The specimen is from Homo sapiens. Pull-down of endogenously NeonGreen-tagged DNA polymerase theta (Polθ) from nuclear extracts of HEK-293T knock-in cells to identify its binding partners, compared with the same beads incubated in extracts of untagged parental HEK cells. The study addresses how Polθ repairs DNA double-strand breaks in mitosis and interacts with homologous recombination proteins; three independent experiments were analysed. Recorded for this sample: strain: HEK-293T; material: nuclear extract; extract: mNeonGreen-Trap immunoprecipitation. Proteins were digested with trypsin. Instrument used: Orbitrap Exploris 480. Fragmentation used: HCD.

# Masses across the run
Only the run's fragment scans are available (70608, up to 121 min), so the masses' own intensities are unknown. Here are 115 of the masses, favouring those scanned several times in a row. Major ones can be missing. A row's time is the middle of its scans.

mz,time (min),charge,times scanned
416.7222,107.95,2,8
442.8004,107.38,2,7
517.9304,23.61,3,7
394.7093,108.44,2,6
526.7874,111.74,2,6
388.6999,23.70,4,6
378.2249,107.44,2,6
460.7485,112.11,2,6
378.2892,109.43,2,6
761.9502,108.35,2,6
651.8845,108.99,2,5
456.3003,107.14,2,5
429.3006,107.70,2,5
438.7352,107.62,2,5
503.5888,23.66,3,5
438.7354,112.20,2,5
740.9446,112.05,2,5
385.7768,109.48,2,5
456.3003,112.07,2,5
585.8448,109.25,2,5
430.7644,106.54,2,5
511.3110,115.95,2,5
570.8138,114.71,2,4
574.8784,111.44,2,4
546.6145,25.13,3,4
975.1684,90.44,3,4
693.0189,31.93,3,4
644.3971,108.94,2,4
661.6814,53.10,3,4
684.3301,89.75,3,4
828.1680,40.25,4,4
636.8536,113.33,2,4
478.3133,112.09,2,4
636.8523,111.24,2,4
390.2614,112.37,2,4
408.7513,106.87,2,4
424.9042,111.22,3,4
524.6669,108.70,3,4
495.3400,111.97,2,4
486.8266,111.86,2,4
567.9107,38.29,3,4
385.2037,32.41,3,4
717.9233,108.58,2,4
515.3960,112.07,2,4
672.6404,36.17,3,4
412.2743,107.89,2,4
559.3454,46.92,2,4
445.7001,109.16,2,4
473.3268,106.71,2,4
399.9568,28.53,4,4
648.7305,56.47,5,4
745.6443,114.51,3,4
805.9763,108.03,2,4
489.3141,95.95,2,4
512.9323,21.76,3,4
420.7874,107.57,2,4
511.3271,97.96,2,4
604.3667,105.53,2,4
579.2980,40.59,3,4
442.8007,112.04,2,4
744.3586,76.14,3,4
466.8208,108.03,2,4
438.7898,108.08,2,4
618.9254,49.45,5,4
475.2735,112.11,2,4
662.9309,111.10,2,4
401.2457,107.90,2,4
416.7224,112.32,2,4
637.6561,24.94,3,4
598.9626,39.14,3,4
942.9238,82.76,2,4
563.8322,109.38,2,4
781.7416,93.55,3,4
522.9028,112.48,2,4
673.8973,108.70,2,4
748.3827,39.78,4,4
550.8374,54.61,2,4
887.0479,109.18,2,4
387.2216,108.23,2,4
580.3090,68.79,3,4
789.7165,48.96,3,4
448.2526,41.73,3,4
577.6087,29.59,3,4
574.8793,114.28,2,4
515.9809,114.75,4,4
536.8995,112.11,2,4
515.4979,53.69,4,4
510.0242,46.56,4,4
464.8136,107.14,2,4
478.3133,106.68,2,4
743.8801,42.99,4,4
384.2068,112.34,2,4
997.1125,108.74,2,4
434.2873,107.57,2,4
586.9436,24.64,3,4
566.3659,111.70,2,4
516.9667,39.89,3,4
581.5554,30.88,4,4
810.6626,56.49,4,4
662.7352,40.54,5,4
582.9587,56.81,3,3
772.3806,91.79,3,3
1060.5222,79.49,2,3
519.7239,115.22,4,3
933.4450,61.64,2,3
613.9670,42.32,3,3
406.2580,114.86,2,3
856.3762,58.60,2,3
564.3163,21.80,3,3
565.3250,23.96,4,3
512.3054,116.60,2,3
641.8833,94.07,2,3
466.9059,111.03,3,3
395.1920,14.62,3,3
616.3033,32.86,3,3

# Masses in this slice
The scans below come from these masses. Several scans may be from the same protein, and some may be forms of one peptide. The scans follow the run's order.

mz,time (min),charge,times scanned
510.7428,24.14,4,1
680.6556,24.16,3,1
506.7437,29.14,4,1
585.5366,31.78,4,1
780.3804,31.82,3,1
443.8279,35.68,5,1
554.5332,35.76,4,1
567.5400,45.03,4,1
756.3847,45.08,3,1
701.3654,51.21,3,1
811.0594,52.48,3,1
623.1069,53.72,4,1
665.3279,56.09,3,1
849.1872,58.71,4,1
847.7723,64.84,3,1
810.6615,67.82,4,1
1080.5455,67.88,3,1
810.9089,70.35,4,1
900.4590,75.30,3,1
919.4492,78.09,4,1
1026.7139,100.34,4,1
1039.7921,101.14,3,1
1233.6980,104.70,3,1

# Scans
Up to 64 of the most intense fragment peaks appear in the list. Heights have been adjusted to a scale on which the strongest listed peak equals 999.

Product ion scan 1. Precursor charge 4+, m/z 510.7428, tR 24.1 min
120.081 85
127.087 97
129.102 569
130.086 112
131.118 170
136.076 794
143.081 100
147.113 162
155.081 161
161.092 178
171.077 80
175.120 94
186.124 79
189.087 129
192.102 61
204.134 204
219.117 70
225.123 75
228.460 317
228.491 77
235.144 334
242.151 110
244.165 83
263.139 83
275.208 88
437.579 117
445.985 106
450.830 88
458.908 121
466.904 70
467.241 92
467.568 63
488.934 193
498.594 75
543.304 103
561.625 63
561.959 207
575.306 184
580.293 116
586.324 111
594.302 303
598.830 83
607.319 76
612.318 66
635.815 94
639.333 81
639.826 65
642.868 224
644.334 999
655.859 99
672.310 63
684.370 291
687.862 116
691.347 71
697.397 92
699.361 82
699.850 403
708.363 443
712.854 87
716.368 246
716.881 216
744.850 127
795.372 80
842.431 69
Proposed peptide: VYTSTSDVM[Oxidation]THENFHKK
P(correct): 90%
From: Zinc finger protein castor homolog 1 (CASZ1, Q86V15)
Fragment assignments: {"imm F": 120.08, "y1-H2O": 129.10, "y1-NH3": 130.09, "imm Y": 136.08, "y1": 147.11, "a2": 235.14, "b2": 263.14, "y2": 275.21, "y12-CH4SO++": 712.85, "y12++": 744.85, "y13++": 795.37}

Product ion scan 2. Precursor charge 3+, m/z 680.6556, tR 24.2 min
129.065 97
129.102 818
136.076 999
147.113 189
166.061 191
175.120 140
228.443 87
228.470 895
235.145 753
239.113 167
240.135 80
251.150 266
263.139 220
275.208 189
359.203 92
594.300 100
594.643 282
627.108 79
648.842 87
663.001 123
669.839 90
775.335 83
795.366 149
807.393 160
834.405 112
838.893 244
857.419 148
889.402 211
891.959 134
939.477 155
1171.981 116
Same neutral mass as scan 1, at another charge and at about the same time. Recurring here: scan 1's b2, y1, y2 and y13++.
Proposed peptide: VYTSTSDVM[Oxidation]THENFHKK
P(correct): 90%
From: Zinc finger protein castor homolog 1 (CASZ1, Q86V15)
Fragment assignments: {"y1-H2O": 129.10, "imm Y": 136.08, "y1": 147.11, "a2": 235.15, "TH internal": 239.11, "b2": 263.14, "y2": 275.21, "y13++": 795.37, "y14++": 838.89, "y15++": 889.40, "y7": 939.48}

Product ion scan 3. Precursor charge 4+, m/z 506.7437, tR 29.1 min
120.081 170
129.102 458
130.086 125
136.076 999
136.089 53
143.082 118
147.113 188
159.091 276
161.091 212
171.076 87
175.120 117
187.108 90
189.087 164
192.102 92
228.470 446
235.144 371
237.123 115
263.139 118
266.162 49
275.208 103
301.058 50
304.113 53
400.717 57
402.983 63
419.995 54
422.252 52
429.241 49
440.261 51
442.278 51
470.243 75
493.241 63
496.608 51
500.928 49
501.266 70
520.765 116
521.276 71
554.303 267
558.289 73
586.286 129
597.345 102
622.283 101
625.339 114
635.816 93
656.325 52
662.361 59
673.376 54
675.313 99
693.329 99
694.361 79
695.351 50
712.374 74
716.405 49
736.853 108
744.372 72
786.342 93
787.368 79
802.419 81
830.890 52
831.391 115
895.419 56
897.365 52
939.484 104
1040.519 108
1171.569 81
Compared with scan 1, this peptide measures about 16.00 Da lighter. Shared peaks include scan 1's b2, y1 and y2. Moved by the same mass, divided by the ion's charge: that scan's y12++ to 736.85, y13++ to 787.37.
Proposed peptide: VYTSTSDVMTHENFHKK
P(correct): 99%
From: Zinc finger protein castor homolog 1 (CASZ1, Q86V15)
Fragment assignments: {"imm F": 120.08, "y1-H2O": 129.10, "y1-NH3": 130.09, "imm Y": 136.08, "y1": 147.11, "TS-CO internal": 161.09, "TS-H2O internal": 171.08, "TS internal": 189.09, "a2": 235.14, "b2": 263.14, "HK internal": 266.16, "y2": 275.21, "TSD internal": 304.11, "y7++": 470.24, "y8++": 520.77, "y9++": 586.29, "y10++": 635.82, "y5": 673.38, "y11++": 693.33, "y12++": 736.85, "y13++": 787.37, "y6": 802.42, "y14++": 830.89, "y7": 939.48, "y8": 1040.52, "y9": 1171.57}

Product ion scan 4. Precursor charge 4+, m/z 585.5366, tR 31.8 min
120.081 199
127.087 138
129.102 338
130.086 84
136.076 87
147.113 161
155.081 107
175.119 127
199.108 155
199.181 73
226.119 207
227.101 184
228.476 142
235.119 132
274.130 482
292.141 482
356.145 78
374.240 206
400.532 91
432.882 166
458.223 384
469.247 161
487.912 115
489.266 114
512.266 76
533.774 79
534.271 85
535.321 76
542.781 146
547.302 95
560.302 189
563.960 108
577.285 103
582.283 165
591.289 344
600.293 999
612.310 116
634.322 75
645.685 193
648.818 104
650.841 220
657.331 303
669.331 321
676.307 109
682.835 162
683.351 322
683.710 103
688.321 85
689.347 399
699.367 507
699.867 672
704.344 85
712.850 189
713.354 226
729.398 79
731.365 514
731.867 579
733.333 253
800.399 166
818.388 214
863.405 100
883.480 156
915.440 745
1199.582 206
Proposed peptide: FDHLRKEASDPQPEEADGGLK
P(correct): 99%
From: F-actin-capping protein subunit alpha-1 (CAPZA1, P52907)
Fragment assignments: {"imm F": 120.08, "y1-H2O": 129.10, "y1-NH3": 130.09, "y1": 147.11, "PE-CO internal": 199.11, "PQ internal": 226.12, "PE internal": 227.10, "PEE internal": 356.15, "y4": 374.24, "b10+++": 400.53, "b11+++": 432.88, "y9++": 458.22, "y5": 489.27, "b9-H2O++": 533.77, "b9-NH3++": 534.27, "b9++": 542.78, "y6": 560.30, "b10-H2O++": 591.29, "b10++": 600.29, "b11++": 648.82, "y7": 689.35, "b12++": 712.85, "b12++ M+1": 713.35, "y8": 818.39, "y9": 915.44, "b10": 1199.58}
Further peaks fit a co-eluting peptide: GPHPPGGLLGHGPQEM[Oxidation]R [z=3] - b2 155.08, y1 175.12, b3 292.14, y5 676.31, y6 733.33, b10 883.48

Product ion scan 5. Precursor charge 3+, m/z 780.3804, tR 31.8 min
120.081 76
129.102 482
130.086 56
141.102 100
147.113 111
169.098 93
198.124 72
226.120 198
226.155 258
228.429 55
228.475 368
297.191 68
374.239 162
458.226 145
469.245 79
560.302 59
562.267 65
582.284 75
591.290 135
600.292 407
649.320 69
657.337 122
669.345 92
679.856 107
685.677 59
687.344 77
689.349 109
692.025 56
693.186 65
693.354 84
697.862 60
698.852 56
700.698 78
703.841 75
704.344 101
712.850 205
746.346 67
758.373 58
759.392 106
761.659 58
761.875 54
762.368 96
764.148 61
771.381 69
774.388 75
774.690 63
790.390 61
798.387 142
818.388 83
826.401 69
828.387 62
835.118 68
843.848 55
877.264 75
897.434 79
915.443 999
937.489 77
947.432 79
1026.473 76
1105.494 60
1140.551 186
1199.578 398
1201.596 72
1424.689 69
The same neutral mass as scan 4, at another charge and at about the same time. Shared peaks include scan 4's b12++, y1, y4, y6, y7, y8, y9 and y9++.
Proposed peptide: FDHLRKEASDPQPEEADGGLK
P(correct): 90%
From: F-actin-capping protein subunit alpha-1 (CAPZA1, P52907)
Fragment assignments: {"imm F": 120.08, "y1-H2O": 129.10, "y1-NH3": 130.09, "y1": 147.11, "PQ-CO internal": 198.12, "PQ internal": 226.12, "y4": 374.24, "y9++": 458.23, "y6": 560.30, "y11-NH3++": 562.27, "b10-H2O++": 591.29, "b10++": 600.29, "b5": 669.35, "y7": 689.35, "b12-H2O++": 703.84, "b12-H2O++ M+1": 704.34, "b12++": 712.85, "y8": 818.39, "y9-H2O": 897.43, "y9": 915.44, "y10-NH3": 1026.47, "y11": 1140.55, "b10": 1199.58, "b12": 1424.69}

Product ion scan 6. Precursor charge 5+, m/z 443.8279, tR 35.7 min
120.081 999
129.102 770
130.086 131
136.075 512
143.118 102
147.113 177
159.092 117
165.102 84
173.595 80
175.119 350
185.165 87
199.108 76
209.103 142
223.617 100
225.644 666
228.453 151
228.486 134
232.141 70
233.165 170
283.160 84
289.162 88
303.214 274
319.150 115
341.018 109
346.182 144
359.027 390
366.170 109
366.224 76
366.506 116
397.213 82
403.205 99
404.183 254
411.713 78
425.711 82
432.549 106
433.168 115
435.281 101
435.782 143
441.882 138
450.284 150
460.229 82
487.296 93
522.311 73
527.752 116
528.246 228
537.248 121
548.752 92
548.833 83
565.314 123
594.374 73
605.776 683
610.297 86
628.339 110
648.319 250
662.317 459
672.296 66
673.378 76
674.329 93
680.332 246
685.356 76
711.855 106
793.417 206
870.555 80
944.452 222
Proposed peptide: HAQHHDRVDNLVLDDFKR
P(correct): 99%
From: Zinc finger protein castor homolog 1 (CASZ1, Q86V15)
Fragment assignments: {"imm F": 120.08, "y1": 175.12, "b2": 209.10, "y3++": 225.64, "y4++": 283.16, "y2": 303.21, "b3-H2O": 319.15, "b9+++": 366.17, "b9+++ M+1": 366.51, "y6++": 397.21, "b10+++": 404.18, "b11+++": 441.88, "y3": 450.28, "b9++": 548.75, "y4": 565.31, "b10++": 605.78, "b11++": 662.32, "y5": 680.33, "b12++": 711.86, "y6": 793.42}

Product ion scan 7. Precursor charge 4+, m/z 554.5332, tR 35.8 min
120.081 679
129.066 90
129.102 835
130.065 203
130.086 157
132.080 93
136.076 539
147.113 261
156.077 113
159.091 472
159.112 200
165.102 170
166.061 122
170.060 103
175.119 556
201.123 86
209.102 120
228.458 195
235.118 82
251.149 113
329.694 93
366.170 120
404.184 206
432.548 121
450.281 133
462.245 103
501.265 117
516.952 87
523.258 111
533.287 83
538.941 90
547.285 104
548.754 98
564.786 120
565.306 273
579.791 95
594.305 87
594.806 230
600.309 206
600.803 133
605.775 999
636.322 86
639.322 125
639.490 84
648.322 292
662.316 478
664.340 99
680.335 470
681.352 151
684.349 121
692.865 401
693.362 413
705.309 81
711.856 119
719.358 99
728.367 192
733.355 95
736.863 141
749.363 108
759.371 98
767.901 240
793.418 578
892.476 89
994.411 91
The same neutral mass as scan 6, at another charge and at about the same time. Recurring here: scan 6's b10+++, b11++, b12++, y1, y3, y4, y5 and y6.
Proposed peptide: HAQHHDRVDNLVLDDFKR
P(correct): 99%
From: Zinc finger protein castor homolog 1 (CASZ1, Q86V15)
Fragment assignments: {"imm F": 120.08, "y1": 175.12, "b2": 209.10, "b9+++": 366.17, "b10+++": 404.18, "y3": 450.28, "b9++": 548.75, "y4": 565.31, "b10++": 605.78, "b11++": 662.32, "y5": 680.34, "b12++": 711.86, "y6": 793.42}

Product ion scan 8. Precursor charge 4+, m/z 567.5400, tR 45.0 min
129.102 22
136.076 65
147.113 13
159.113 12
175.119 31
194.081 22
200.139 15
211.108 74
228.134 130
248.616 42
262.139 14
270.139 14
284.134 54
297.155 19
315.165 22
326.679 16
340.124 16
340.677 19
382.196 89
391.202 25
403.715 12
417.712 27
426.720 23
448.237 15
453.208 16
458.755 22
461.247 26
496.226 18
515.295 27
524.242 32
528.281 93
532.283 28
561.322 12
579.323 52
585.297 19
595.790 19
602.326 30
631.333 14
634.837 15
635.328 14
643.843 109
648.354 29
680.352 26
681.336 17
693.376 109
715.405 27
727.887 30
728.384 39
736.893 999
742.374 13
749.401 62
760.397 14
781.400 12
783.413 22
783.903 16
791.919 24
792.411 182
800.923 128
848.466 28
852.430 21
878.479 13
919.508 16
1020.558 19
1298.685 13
Proposed peptide: SDHLAPSKPADAAQYLQQQAK
P(correct): 90%
From: Forkhead box protein B1 (FOXB1, Q99853)
Fragment assignments: {"y1-H2O": 129.10, "imm Y": 136.08, "y1": 147.11, "y2-H2O": 200.14, "b3": 340.12, "b4": 453.21, "b5": 524.24, "y5-NH3": 585.30, "b12++": 595.79, "y5": 602.33, "y6": 715.41, "y7": 878.48}
Further peaks fit a co-eluting peptide: VQSVEQIREVASGAAR [z=3] - y1 175.12, b2 228.13, b3 315.17, y5 461.25, y6 532.28, y8 760.40

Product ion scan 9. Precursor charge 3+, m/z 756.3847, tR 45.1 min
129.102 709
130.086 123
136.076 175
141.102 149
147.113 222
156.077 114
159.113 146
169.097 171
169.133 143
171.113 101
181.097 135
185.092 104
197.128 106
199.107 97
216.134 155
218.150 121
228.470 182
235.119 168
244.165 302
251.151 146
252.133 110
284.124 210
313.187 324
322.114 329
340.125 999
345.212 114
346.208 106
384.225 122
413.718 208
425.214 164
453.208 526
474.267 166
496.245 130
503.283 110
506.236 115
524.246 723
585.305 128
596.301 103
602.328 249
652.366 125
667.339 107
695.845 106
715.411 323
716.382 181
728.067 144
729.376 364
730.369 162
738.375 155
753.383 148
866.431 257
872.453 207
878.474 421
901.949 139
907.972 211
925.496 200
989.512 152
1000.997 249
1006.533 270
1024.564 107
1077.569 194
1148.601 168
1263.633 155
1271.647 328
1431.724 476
The same neutral mass as scan 8, at another charge and at about the same time. Shared peaks include scan 8's b3, b4, b5, y1, y5, y6 and y7.
Proposed peptide: SDHLAPSKPADAAQYLQQQAK
P(correct): 99%
From: Forkhead box protein B1 (FOXB1, Q99853)
Fragment assignments: {"y1-H2O": 129.10, "y1-NH3": 130.09, "imm Y": 136.08, "AP-CO internal": 141.10, "y1": 147.11, "AP internal": 169.10, "PS internal": 185.09, "SK internal": 216.13, "y2": 218.15, "HL internal": 251.15, "PAD internal": 284.12, "PSK internal": 313.19, "b3-H2O": 322.11, "b3": 340.13, "y3": 346.21, "APSK internal": 384.23, "a4": 425.21, "b4": 453.21, "y4": 474.27, "b5-H2O": 506.24, "b5": 524.25, "PSKPAD internal": 596.30, "y5": 602.33, "y6": 715.41, "y16++": 872.45, "y7": 878.47, "y17++": 907.97, "y8-NH3": 989.51, "y8": 1006.53, "y9": 1077.57, "y10": 1148.60, "y11": 1263.63, "y13": 1431.72}
Further peaks fit a co-eluting peptide: SSVKTPEPVVPTAPEPHPTTSTDQPVTPK [z=4] - y2 244.17, y3 345.21, b5 503.28, b7 729.38, b9 925.50, b10 1024.56, y12 1271.65

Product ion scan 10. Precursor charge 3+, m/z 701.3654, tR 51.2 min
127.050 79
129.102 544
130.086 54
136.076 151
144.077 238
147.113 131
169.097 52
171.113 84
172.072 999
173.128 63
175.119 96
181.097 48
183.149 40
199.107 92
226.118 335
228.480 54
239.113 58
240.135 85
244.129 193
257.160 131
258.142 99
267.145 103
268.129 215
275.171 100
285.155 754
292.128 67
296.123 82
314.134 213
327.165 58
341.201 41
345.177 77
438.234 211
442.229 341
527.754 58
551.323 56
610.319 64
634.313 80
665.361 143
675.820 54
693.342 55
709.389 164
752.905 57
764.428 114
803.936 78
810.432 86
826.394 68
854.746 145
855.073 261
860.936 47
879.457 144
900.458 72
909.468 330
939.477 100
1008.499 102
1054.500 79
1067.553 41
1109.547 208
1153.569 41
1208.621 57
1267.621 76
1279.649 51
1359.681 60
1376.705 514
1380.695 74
Proposed peptide: NGLPTDKPAVTEDVNIYQK
P(correct): 99%
From: Zinc finger protein castor homolog 1 (CASZ1, Q86V15)
Fragment assignments: {"y1-H2O": 129.10, "y1-NH3": 130.09, "imm Y": 136.08, "a2": 144.08, "y1": 147.11, "PA internal": 169.10, "GL internal": 171.11, "b2": 172.07, "PT-H2O internal": 181.10, "PT internal": 199.11, "DK internal": 244.13, "a3": 257.16, "y2-NH3": 258.14, "b3-H2O": 267.15, "b3-NH3": 268.13, "y2": 275.17, "b3": 285.16, "YQ internal": 292.13, "PTD-H2O internal": 296.12, "PTD internal": 314.13, "TDK-H2O internal": 327.17, "TDK internal": 345.18, "y3": 438.23, "PTDK internal": 442.23, "y4": 551.32, "PTDKPA internal": 610.32, "y5": 665.36, "y13++": 752.91, "y6": 764.43, "y15++": 860.94, "y7": 879.46, "y16-H2O++": 900.46, "y16++": 909.47, "y8": 1008.50, "y9": 1109.55, "y10": 1208.62, "y11": 1279.65, "y12-NH3": 1359.68, "y12": 1376.71}

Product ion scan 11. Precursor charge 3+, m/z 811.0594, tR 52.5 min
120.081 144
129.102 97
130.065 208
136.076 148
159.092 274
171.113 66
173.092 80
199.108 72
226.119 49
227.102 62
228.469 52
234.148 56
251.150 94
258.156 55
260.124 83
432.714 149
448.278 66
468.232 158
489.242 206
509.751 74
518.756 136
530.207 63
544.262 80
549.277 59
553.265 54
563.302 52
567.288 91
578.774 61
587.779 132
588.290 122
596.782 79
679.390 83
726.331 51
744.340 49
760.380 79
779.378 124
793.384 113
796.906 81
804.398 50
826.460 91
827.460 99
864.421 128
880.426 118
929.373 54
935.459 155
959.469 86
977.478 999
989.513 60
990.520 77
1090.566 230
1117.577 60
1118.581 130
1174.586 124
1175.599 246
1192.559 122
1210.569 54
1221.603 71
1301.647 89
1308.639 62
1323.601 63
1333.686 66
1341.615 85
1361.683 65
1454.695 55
Proposed peptide: LHAGSTPEAATSSMLPTSEDTLSK
P(correct): 99%
From: Zinc finger protein castor homolog 1 (CASZ1, Q86V15)
Fragment assignments: {"y1-H2O": 129.10, "TP-CO internal": 171.11, "AT internal": 173.09, "TP internal": 199.11, "PE internal": 227.10, "y2": 234.15, "b2": 251.15, "ATS internal": 260.12, "b9++": 432.71, "y4": 448.28, "b10++": 468.23, "y9++": 489.24, "b11-H2O++": 509.75, "b11++": 518.76, "PTSED internal": 530.21, "b6-H2O": 549.28, "b12-H2O++": 553.27, "y5": 563.30, "b6": 567.29, "b13-H2O++": 596.78, "y7": 779.38, "b8": 793.38, "b9": 864.42, "y8": 880.43, "b10": 935.46, "y9-H2O": 959.47, "y9": 977.48, "y10": 1090.57, "b13-H2O": 1192.56, "b13": 1210.57, "y11": 1221.60, "y12": 1308.64, "b14-H2O": 1323.60, "b14": 1341.62, "b15": 1454.70}

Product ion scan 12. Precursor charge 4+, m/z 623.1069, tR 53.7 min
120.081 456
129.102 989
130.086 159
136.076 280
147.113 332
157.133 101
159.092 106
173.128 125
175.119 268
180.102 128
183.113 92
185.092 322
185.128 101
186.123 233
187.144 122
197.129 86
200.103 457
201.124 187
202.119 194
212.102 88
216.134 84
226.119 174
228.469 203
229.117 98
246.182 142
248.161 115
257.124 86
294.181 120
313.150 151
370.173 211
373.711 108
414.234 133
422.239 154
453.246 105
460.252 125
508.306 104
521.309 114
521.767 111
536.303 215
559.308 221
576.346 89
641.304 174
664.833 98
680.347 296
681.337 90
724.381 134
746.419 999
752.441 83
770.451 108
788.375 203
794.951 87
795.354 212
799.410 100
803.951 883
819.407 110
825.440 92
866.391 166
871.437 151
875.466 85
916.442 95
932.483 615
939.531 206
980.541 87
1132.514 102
Proposed peptide: VGKEVVGTLPGLRLPSSTAHLETK
P(correct): 90%
From: Zinc finger protein castor homolog 1 (CASZ1, Q86V15)
Fragment assignments: {"a2": 129.10, "y1-NH3": 130.09, "y1": 147.11, "y3-H2O++": 180.10, "y2": 248.16, "b4": 414.23, "y15+++": 536.30, "y14-H2O++": 746.42, "b8-H2O": 752.44, "b8": 770.45, "y15-H2O++": 794.95, "y15++": 803.95, "y18++": 939.53, "y19-NH3++": 980.54}

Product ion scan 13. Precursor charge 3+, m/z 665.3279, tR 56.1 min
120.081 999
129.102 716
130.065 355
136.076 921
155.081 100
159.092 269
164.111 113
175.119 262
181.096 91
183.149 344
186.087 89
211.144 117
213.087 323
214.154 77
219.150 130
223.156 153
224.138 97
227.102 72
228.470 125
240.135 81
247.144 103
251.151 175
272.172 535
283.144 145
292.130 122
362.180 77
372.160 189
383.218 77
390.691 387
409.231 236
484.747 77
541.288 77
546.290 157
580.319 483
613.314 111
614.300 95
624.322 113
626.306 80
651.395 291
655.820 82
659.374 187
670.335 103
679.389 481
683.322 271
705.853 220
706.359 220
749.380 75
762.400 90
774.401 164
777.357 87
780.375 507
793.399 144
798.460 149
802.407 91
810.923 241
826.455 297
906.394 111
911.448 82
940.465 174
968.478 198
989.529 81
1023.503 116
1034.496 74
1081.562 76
Proposed peptide: unassigned

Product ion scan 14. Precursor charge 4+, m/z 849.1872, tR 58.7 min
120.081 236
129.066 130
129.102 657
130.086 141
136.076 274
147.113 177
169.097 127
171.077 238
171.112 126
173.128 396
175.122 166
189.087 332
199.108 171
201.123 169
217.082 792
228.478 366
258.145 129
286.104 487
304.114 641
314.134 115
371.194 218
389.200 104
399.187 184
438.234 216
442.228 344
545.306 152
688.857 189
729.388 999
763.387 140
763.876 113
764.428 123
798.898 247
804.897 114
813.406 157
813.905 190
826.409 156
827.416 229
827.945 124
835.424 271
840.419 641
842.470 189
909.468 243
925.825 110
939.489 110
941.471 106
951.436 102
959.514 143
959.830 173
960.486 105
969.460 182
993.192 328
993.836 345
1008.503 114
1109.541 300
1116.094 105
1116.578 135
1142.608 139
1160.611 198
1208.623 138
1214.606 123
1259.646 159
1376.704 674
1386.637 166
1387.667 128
Relative to scan 10, the neutral mass is about 1291.65 Da heavier. The peaks in common include scan 10's y1, y3, y6, y8, y9, y10, y12 and y16++.
Proposed peptide: TDSITTGTVSTVKN[Deamidated]GLPTDKPAVTEDVNIYQK
P(correct): 80%
Other possibilities: another sequence or form (20%)
From: Zinc finger protein castor homolog 1 (CASZ1, Q86V15), if the peptide is right
Fragment assignments: {"y1-H2O": 129.10, "y1-NH3": 130.09, "imm Y": 136.08, "y1": 147.11, "PA internal": 169.10, "GL internal": 171.11, "SI-CO internal": 173.13, "a2": 189.09, "PT internal": 199.11, "SI internal": 201.12, "b2": 217.08, "y2-NH3": 258.15, "b3-H2O": 286.10, "b3": 304.11, "PTD internal": 314.13, "TVST internal": 389.20, "b4-H2O": 399.19, "y3": 438.23, "PTDK internal": 442.23, "y12++": 688.86, "b22+++": 729.39, "y6": 764.43, "y16++": 909.47, "y26+++": 925.83, "y27+++": 959.51, "y28+++": 993.19, "y8": 1008.50, "y9": 1109.54, "y20++": 1116.09, "y10": 1208.62, "y23++": 1259.65, "y12": 1376.70}

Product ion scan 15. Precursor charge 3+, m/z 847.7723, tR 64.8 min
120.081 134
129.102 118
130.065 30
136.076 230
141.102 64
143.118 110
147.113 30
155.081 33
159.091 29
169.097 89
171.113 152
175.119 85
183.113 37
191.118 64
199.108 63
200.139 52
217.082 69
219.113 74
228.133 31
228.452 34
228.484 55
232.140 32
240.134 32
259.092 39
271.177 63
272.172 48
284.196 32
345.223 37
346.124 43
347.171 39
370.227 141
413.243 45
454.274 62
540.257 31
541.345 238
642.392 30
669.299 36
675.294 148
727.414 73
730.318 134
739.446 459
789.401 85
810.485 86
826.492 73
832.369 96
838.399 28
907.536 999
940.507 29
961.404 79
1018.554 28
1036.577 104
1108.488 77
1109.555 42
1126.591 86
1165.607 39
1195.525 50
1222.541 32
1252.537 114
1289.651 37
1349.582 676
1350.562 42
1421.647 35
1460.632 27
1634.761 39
Proposed peptide: AVIEKWVNGEYSEEPAPTPVLGR
P(correct): 99%
From: Zinc finger protein castor homolog 1 (CASZ1, Q86V15)
Fragment assignments: {"imm Y": 136.08, "PA-CO internal": 141.10, "a2": 143.12, "imm W": 159.09, "PA internal": 169.10, "b2": 171.11, "y1": 175.12, "PT internal": 199.11, "SE internal": 217.08, "y2": 232.14, "EE internal": 259.09, "y5++": 271.18, "b3": 284.20, "y3": 345.22, "SEE internal": 346.12, "y7++": 370.23, "b4": 413.24, "y9++": 454.27, "y6": 642.39, "b6": 727.41, "y7": 739.45, "y8": 810.49, "b7": 826.49, "y9": 907.54, "y10": 1036.58, "b10-NH3": 1109.56, "b10": 1126.59, "y11": 1165.61, "b11": 1289.65, "b14": 1634.76}
Further peaks fit a co-eluting peptide: FAQPGSFEYEYAMR [z=2] - b2 219.11, b3 347.17, y4 540.26, y5 669.30, y6 832.37, y7 961.40, y10 1252.54, y11 1349.58

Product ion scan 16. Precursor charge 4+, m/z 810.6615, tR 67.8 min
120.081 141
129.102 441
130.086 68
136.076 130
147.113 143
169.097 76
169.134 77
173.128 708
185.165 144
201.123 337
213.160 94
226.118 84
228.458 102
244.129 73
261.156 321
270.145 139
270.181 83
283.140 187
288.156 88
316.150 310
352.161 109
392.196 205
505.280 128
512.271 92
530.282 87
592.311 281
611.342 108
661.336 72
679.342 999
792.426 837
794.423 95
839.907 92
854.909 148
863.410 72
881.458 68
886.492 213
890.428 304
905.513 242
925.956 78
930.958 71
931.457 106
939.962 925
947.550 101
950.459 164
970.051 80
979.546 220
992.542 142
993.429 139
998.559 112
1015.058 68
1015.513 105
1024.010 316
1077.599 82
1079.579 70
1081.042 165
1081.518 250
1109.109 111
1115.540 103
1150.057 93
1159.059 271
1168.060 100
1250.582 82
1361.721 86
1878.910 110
Proposed peptide: SLDLTVKEPSNESNGHAVPANSSLLSSLMNK
P(correct): 99%
From: Zinc finger protein castor homolog 1 (CASZ1, Q86V15)
Fragment assignments: {"y1-H2O": 129.10, "y1-NH3": 130.09, "y1": 147.11, "PA internal": 169.10, "a2": 173.13, "b2": 201.12, "y2-NH3": 244.13, "y2": 261.16, "PAN internal": 283.14, "a3": 288.16, "b3": 316.15, "y3": 392.20, "y4": 505.28, "b5-H2O": 512.27, "b5": 530.28, "y5": 592.31, "b6-H2O": 611.34, "y6-H2O": 661.34, "y6": 679.34, "y7": 792.43, "b16++": 854.91, "b8": 886.49, "b17++": 890.43, "y8": 905.51, "b18-H2O++": 930.96, "b18-NH3++": 931.46, "b18++": 939.96, "y9": 992.54, "b20++": 1024.01, "y10": 1079.58, "b22-H2O++": 1115.54, "b23-H2O++": 1159.06, "b23++": 1168.06, "y13": 1361.72, "b18": 1878.91}

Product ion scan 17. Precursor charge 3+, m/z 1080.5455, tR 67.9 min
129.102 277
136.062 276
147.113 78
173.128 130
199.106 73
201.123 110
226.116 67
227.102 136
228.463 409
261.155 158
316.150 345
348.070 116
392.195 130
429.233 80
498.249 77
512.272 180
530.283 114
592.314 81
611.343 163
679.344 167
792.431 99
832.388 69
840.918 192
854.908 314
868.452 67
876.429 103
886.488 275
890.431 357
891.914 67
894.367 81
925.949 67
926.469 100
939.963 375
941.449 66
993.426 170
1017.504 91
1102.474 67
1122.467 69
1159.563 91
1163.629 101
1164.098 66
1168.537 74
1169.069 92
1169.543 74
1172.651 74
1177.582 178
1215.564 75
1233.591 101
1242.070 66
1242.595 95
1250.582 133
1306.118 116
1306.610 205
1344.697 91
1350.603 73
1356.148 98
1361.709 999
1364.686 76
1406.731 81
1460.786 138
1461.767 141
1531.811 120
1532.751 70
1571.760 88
The same neutral mass as scan 16, at another charge and at about the same time. The peaks in common include that scan's b18++, y1, y2, y3, y5, y6, y7 and y13.
Proposed peptide: SLDLTVKEPSNESNGHAVPANSSLLSSLMNK
P(correct): 99%
From: Zinc finger protein castor homolog 1 (CASZ1, Q86V15)
Fragment assignments: {"y1-H2O": 129.10, "y1": 147.11, "a2": 173.13, "EP-CO internal": 199.11, "b2": 201.12, "EP internal": 227.10, "y2": 261.16, "b3": 316.15, "y3": 392.20, "b4": 429.23, "b5-H2O": 512.27, "b5": 530.28, "y5": 592.31, "b6-H2O": 611.34, "y6": 679.34, "y7": 792.43, "b16++": 854.91, "b8": 886.49, "b17++": 890.43, "b18++": 939.96, "b23-NH3++": 1159.56, "y23-NH3++": 1169.07, "y23++": 1177.58, "y24-NH3++": 1233.59, "y13-NH3": 1344.70, "y13": 1361.71, "y14": 1460.79, "y15": 1531.81, "b15": 1571.76}

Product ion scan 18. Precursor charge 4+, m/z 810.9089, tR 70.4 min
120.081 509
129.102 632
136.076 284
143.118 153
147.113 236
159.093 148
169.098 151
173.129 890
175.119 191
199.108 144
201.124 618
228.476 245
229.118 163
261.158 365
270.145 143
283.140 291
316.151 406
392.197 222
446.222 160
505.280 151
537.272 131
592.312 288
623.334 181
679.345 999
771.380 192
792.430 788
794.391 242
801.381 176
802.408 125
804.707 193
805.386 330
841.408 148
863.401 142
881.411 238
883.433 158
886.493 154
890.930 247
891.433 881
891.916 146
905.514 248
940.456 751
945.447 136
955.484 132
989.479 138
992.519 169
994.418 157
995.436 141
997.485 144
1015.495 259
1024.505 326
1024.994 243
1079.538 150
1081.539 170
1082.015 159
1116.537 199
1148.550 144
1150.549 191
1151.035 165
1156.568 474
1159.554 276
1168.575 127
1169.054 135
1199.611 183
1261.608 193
Compared with scan 16, this peptide measures about 0.99 Da heavier. Recurring here: that scan's y1, y2, y3, y4, y5, y6, y7 and y8. Moved by the same mass, divided by the ion's charge: scan 16's b17++ to 890.93, b18++ to 940.46, b20++ to 1024.51.
Proposed peptide: SLDLTVKEPSNESN[Deamidated]GHAVPANSSLLSSLMNK
P(correct): 80%
Other possibilities: SLDLTVKEPSN[Deamidated]ESNGHAVPANSSLLSSLMNK (15%)
From: Zinc finger protein castor homolog 1 (CASZ1, Q86V15)
Fragment assignments (best match): {"y1-H2O": 129.10, "y1": 147.11, "PA internal": 169.10, "a2": 173.13, "b2": 201.12, "LD internal": 229.12, "y2": 261.16, "PAN internal": 283.14, "b3": 316.15, "y3": 392.20, "y4": 505.28, "y5": 592.31, "y6": 679.35, "y7": 792.43, "b8": 886.49, "b17++": 890.93, "y8": 905.51, "b18++": 940.46, "y19-H2O++": 955.48, "b20-H2O++": 1015.50, "b20++": 1024.51, "b22-NH3++": 1116.54, "b23-H2O++": 1159.55, "y23-H2O++": 1169.05}

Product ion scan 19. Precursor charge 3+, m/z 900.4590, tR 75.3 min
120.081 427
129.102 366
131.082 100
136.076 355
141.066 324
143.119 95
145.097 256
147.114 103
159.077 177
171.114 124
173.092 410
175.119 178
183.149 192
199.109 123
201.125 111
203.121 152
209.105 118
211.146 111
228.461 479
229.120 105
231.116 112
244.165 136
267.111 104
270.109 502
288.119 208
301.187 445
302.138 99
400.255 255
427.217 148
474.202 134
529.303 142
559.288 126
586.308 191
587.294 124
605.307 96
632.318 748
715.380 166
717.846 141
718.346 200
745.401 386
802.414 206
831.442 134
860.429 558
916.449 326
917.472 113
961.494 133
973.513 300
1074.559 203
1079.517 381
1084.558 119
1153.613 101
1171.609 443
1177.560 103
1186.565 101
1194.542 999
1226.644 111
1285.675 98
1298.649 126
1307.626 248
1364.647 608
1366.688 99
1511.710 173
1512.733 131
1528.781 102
Proposed peptide: TAEPLLDKESISENPTLDLPCSIGR as its M+1 isotope
P(correct): 98%
From: Metal-response element-binding transcription factor 2 (MTF2, Q9Y483)
Fragment assignments: {"a2": 145.10, "b2": 173.09, "y1": 175.12, "b3": 302.14, "PTLD internal": 427.22, "y11++": 586.31, "y6": 632.32, "y7": 745.40, "y8": 860.43, "y9": 973.51, "y10": 1074.56, "b10": 1084.56, "y11": 1171.61}

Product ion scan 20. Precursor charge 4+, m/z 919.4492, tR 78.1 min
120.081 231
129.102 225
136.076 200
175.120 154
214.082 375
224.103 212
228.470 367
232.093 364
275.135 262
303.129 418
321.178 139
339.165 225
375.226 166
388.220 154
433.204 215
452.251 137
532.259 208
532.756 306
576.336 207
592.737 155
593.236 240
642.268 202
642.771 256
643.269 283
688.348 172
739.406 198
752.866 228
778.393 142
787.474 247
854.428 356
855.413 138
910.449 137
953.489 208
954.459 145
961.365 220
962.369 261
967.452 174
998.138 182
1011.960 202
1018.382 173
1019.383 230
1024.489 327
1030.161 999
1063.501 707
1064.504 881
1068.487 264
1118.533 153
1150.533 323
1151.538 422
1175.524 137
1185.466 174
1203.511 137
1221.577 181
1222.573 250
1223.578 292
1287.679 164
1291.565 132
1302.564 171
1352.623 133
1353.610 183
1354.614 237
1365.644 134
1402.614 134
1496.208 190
Proposed peptide: SSGALGLPPSLLGAKDTEHEESSNDDLVDFSALSSK as its M+1 isotope
P(correct): 60%
Other possibilities: another sequence or form (40%)
From: Zinc finger protein castor homolog 1 (CASZ1, Q86V15), if the peptide is right
Fragment assignments: {"imm F": 120.08, "y1-H2O": 129.10, "b3-H2O": 214.08, "b3": 232.09, "a4": 275.14, "b4": 303.13, "y3": 321.18, "y7": 739.41, "y8": 854.43, "y9": 953.49, "y29+++": 1030.16, "b33+++": 1118.53, "b27-NH3++": 1352.62, "y28++": 1496.21}

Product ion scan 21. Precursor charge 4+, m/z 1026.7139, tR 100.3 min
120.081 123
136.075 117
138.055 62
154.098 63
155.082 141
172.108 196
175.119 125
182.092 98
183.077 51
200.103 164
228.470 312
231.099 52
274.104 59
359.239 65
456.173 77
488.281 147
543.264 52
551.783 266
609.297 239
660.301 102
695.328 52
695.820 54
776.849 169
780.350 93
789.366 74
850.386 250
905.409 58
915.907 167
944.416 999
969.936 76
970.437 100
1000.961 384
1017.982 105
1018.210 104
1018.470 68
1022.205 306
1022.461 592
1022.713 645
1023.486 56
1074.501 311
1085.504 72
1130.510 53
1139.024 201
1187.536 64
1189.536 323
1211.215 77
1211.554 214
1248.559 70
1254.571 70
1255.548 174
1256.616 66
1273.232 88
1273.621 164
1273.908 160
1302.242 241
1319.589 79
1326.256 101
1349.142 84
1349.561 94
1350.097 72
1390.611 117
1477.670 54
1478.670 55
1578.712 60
Proposed peptide: QASGEASSLRDYAASTMTEFLGMFGYDDQNTRDELAR
P(correct): 90%
From: Zinc finger protein castor homolog 1 (CASZ1, Q86V15)
Fragment assignments: {"imm F": 120.08, "imm Y": 136.08, "a2": 172.11, "y1": 175.12, "b2-H2O": 182.09, "b2-NH3": 183.08, "b2": 200.10, "TE internal": 231.10, "SGE internal": 274.10, "y3": 359.24, "b5-NH3": 456.17, "y4": 488.28, "y9-NH3++": 543.26, "y9++": 551.78, "y10++": 609.30, "b13-NH3++": 660.30, "b14-H2O++": 695.33, "b14-NH3++": 695.82, "y13++": 776.85, "b16-H2O++": 789.37, "y14++": 850.39, "b18-H2O++": 905.41, "y15++": 915.91, "y16++": 944.42, "y17++": 1000.96, "prec-H2O++++": 1022.21, "prec-NH3++++": 1022.46, "prec-NH3++++ M+1": 1022.71, "y18++": 1074.50, "y19-NH3++": 1130.51, "y31+++": 1187.54, "y20++": 1189.54, "y32+++": 1211.22, "y32+++ M+1": 1211.55, "y34+++": 1273.23, "y35+++": 1302.24, "b13-NH3": 1319.59, "b14-NH3": 1390.61, "b16-NH3": 1578.71}

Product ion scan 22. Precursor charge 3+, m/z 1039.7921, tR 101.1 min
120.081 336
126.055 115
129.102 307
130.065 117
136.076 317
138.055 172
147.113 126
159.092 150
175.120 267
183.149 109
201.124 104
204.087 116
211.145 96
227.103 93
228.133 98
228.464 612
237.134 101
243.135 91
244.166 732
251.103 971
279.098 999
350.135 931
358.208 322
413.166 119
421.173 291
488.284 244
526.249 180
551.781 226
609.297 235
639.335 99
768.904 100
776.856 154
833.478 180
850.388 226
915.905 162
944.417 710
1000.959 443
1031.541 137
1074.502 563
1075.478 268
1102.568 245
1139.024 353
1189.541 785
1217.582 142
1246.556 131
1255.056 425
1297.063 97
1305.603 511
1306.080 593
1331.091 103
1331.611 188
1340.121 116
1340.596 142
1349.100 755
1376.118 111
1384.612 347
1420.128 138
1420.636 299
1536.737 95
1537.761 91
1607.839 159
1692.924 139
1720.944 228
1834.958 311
Against scan 21, this peptide measures about 986.47 Da lighter. Shared peaks include scan 21's y10++, y13++, y14++, y15++, y16++, y17++, y18++ and y20++.
Proposed peptide: DYAASTMTEFLGMFGYDDQNTRDELAR
P(correct): 99%
From: Zinc finger protein castor homolog 1 (CASZ1, Q86V15)
Fragment assignments: {"imm F": 120.08, "imm Y": 136.08, "y1": 175.12, "EL internal": 243.14, "a2": 251.10, "b2": 279.10, "b3": 350.14, "b4": 421.17, "y4": 488.28, "y9++": 551.78, "y10++": 609.30, "y13++": 776.86, "y14++": 850.39, "y15++": 915.91, "y16++": 944.42, "y17++": 1000.96, "y18++": 1074.50, "y9": 1102.57, "y19++": 1139.02, "y20++": 1189.54, "y10": 1217.58, "y21-NH3++": 1246.56, "y21++": 1255.06, "y22-NH3++": 1297.06, "y22++": 1305.60, "y23-NH3++": 1340.60, "y23++": 1349.10, "y24-NH3++": 1376.12, "y24++": 1384.61, "y25++": 1420.13, "y25++ M+1": 1420.64}

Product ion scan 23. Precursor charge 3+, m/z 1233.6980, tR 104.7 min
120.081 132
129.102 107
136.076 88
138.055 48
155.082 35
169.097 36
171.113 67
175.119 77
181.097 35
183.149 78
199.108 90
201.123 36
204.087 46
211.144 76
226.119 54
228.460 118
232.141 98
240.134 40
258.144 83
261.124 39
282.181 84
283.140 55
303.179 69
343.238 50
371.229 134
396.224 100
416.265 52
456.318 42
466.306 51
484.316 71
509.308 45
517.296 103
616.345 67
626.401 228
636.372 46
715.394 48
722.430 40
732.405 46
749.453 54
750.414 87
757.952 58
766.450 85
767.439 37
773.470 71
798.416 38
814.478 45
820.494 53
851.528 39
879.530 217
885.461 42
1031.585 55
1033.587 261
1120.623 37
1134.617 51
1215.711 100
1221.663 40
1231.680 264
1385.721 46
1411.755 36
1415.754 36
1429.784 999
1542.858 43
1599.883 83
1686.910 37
Proposed peptide: ISGLLPQGLPGSIPLALALSNSGLPTPTPYFPILAGR
P(correct): 99%
From: Zinc finger protein castor homolog 1 (CASZ1, Q86V15)
Fragment assignments: {"imm F": 120.08, "imm Y": 136.08, "PG internal": 155.08, "GL internal": 171.11, "y1": 175.12, "PT-H2O internal": 181.10, "LP-CO internal": 183.15, "PT internal": 199.11, "b2": 201.12, "LP internal": 211.14, "PQ internal": 226.12, "y2": 232.14, "b3-H2O": 240.13, "b3": 258.14, "PY internal": 261.12, "PLA internal": 282.18, "PQG internal": 283.14, "y3": 303.18, "b4": 371.23, "LPQG internal": 396.22, "y4": 416.27, "a5": 456.32, "b5-H2O": 466.31, "b5": 484.32, "y9++": 517.30, "y11++": 616.35, "y6": 626.40, "y13++": 715.39, "b8": 766.45, "y7": 773.47, "b9": 879.53, "b11": 1033.59, "b12": 1120.62, "y10": 1134.62, "b13-H2O": 1215.71, "y11": 1231.68, "y13-H2O": 1411.76, "y13": 1429.78, "y14": 1542.86, "y15": 1599.88, "y16": 1686.91}

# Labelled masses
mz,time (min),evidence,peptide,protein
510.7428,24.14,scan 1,VYTSTSDVM[Oxidation]THENFHKK,CASZ1
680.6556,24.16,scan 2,VYTSTSDVM[Oxidation]THENFHKK,CASZ1
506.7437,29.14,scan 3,VYTSTSDVMTHENFHKK,CASZ1
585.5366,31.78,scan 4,FDHLRKEASDPQPEEADGGLK,CAPZA1
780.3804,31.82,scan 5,FDHLRKEASDPQPEEADGGLK,CAPZA1
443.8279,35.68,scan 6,HAQHHDRVDNLVLDDFKR,CASZ1
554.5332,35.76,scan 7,HAQHHDRVDNLVLDDFKR,CASZ1
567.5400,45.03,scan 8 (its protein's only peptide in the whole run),SDHLAPSKPADAAQYLQQQAK,FOXB1 (rests on one peptide)
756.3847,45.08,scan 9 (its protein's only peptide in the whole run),SDHLAPSKPADAAQYLQQQAK,FOXB1 (rests on one peptide)
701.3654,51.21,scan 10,NGLPTDKPAVTEDVNIYQK,CASZ1
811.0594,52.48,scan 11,LHAGSTPEAATSSMLPTSEDTLSK,CASZ1
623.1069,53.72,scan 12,VGKEVVGTLPGLRLPSSTAHLETK,CASZ1
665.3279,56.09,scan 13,no label,-
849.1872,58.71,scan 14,TDSITTGTVSTVKN[Deamidated]GLPTDKPAVTEDVNIYQK (uncertain),"CASZ1, if the peptide is right"
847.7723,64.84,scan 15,AVIEKWVNGEYSEEPAPTPVLGR,CASZ1
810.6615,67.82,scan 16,SLDLTVKEPSNESNGHAVPANSSLLSSLMNK,CASZ1
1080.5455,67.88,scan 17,SLDLTVKEPSNESNGHAVPANSSLLSSLMNK,CASZ1
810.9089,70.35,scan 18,SLDLTVKEPSNESN[Deamidated]GHAVPANSSLLSSLMNK (site uncertain),CASZ1
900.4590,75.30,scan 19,TAEPLLDKESISENPTLDLPCSIGR as its M+1 isotope,MTF2
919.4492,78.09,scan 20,SSGALGLPPSLLGAKDTEHEESSNDDLVDFSALSSK as its M+1 isotope (uncertain),"CASZ1, if the peptide is right"
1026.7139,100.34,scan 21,QASGEASSLRDYAASTMTEFLGMFGYDDQNTRDELAR,CASZ1
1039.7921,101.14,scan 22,DYAASTMTEFLGMFGYDDQNTRDELAR,CASZ1
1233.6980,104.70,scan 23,ISGLLPQGLPGSIPLALALSNSGLPTPTPYFPILAGR,CASZ1

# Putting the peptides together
- Scans 1, 2, 3, 6, 7, 10, 11, 12, 15, 16, 17, 18, 21, 22 and 23: 10 peptides of Zinc finger protein castor homolog 1 (CASZ1, Q86V15). These scans cover residues 86-108, 166-202, 209-232, 265-288, 448-466, 561-577, 772-808, 930-960 and 1477-1494 of its 1759 residues. Scans 14 and 20 may belong here too.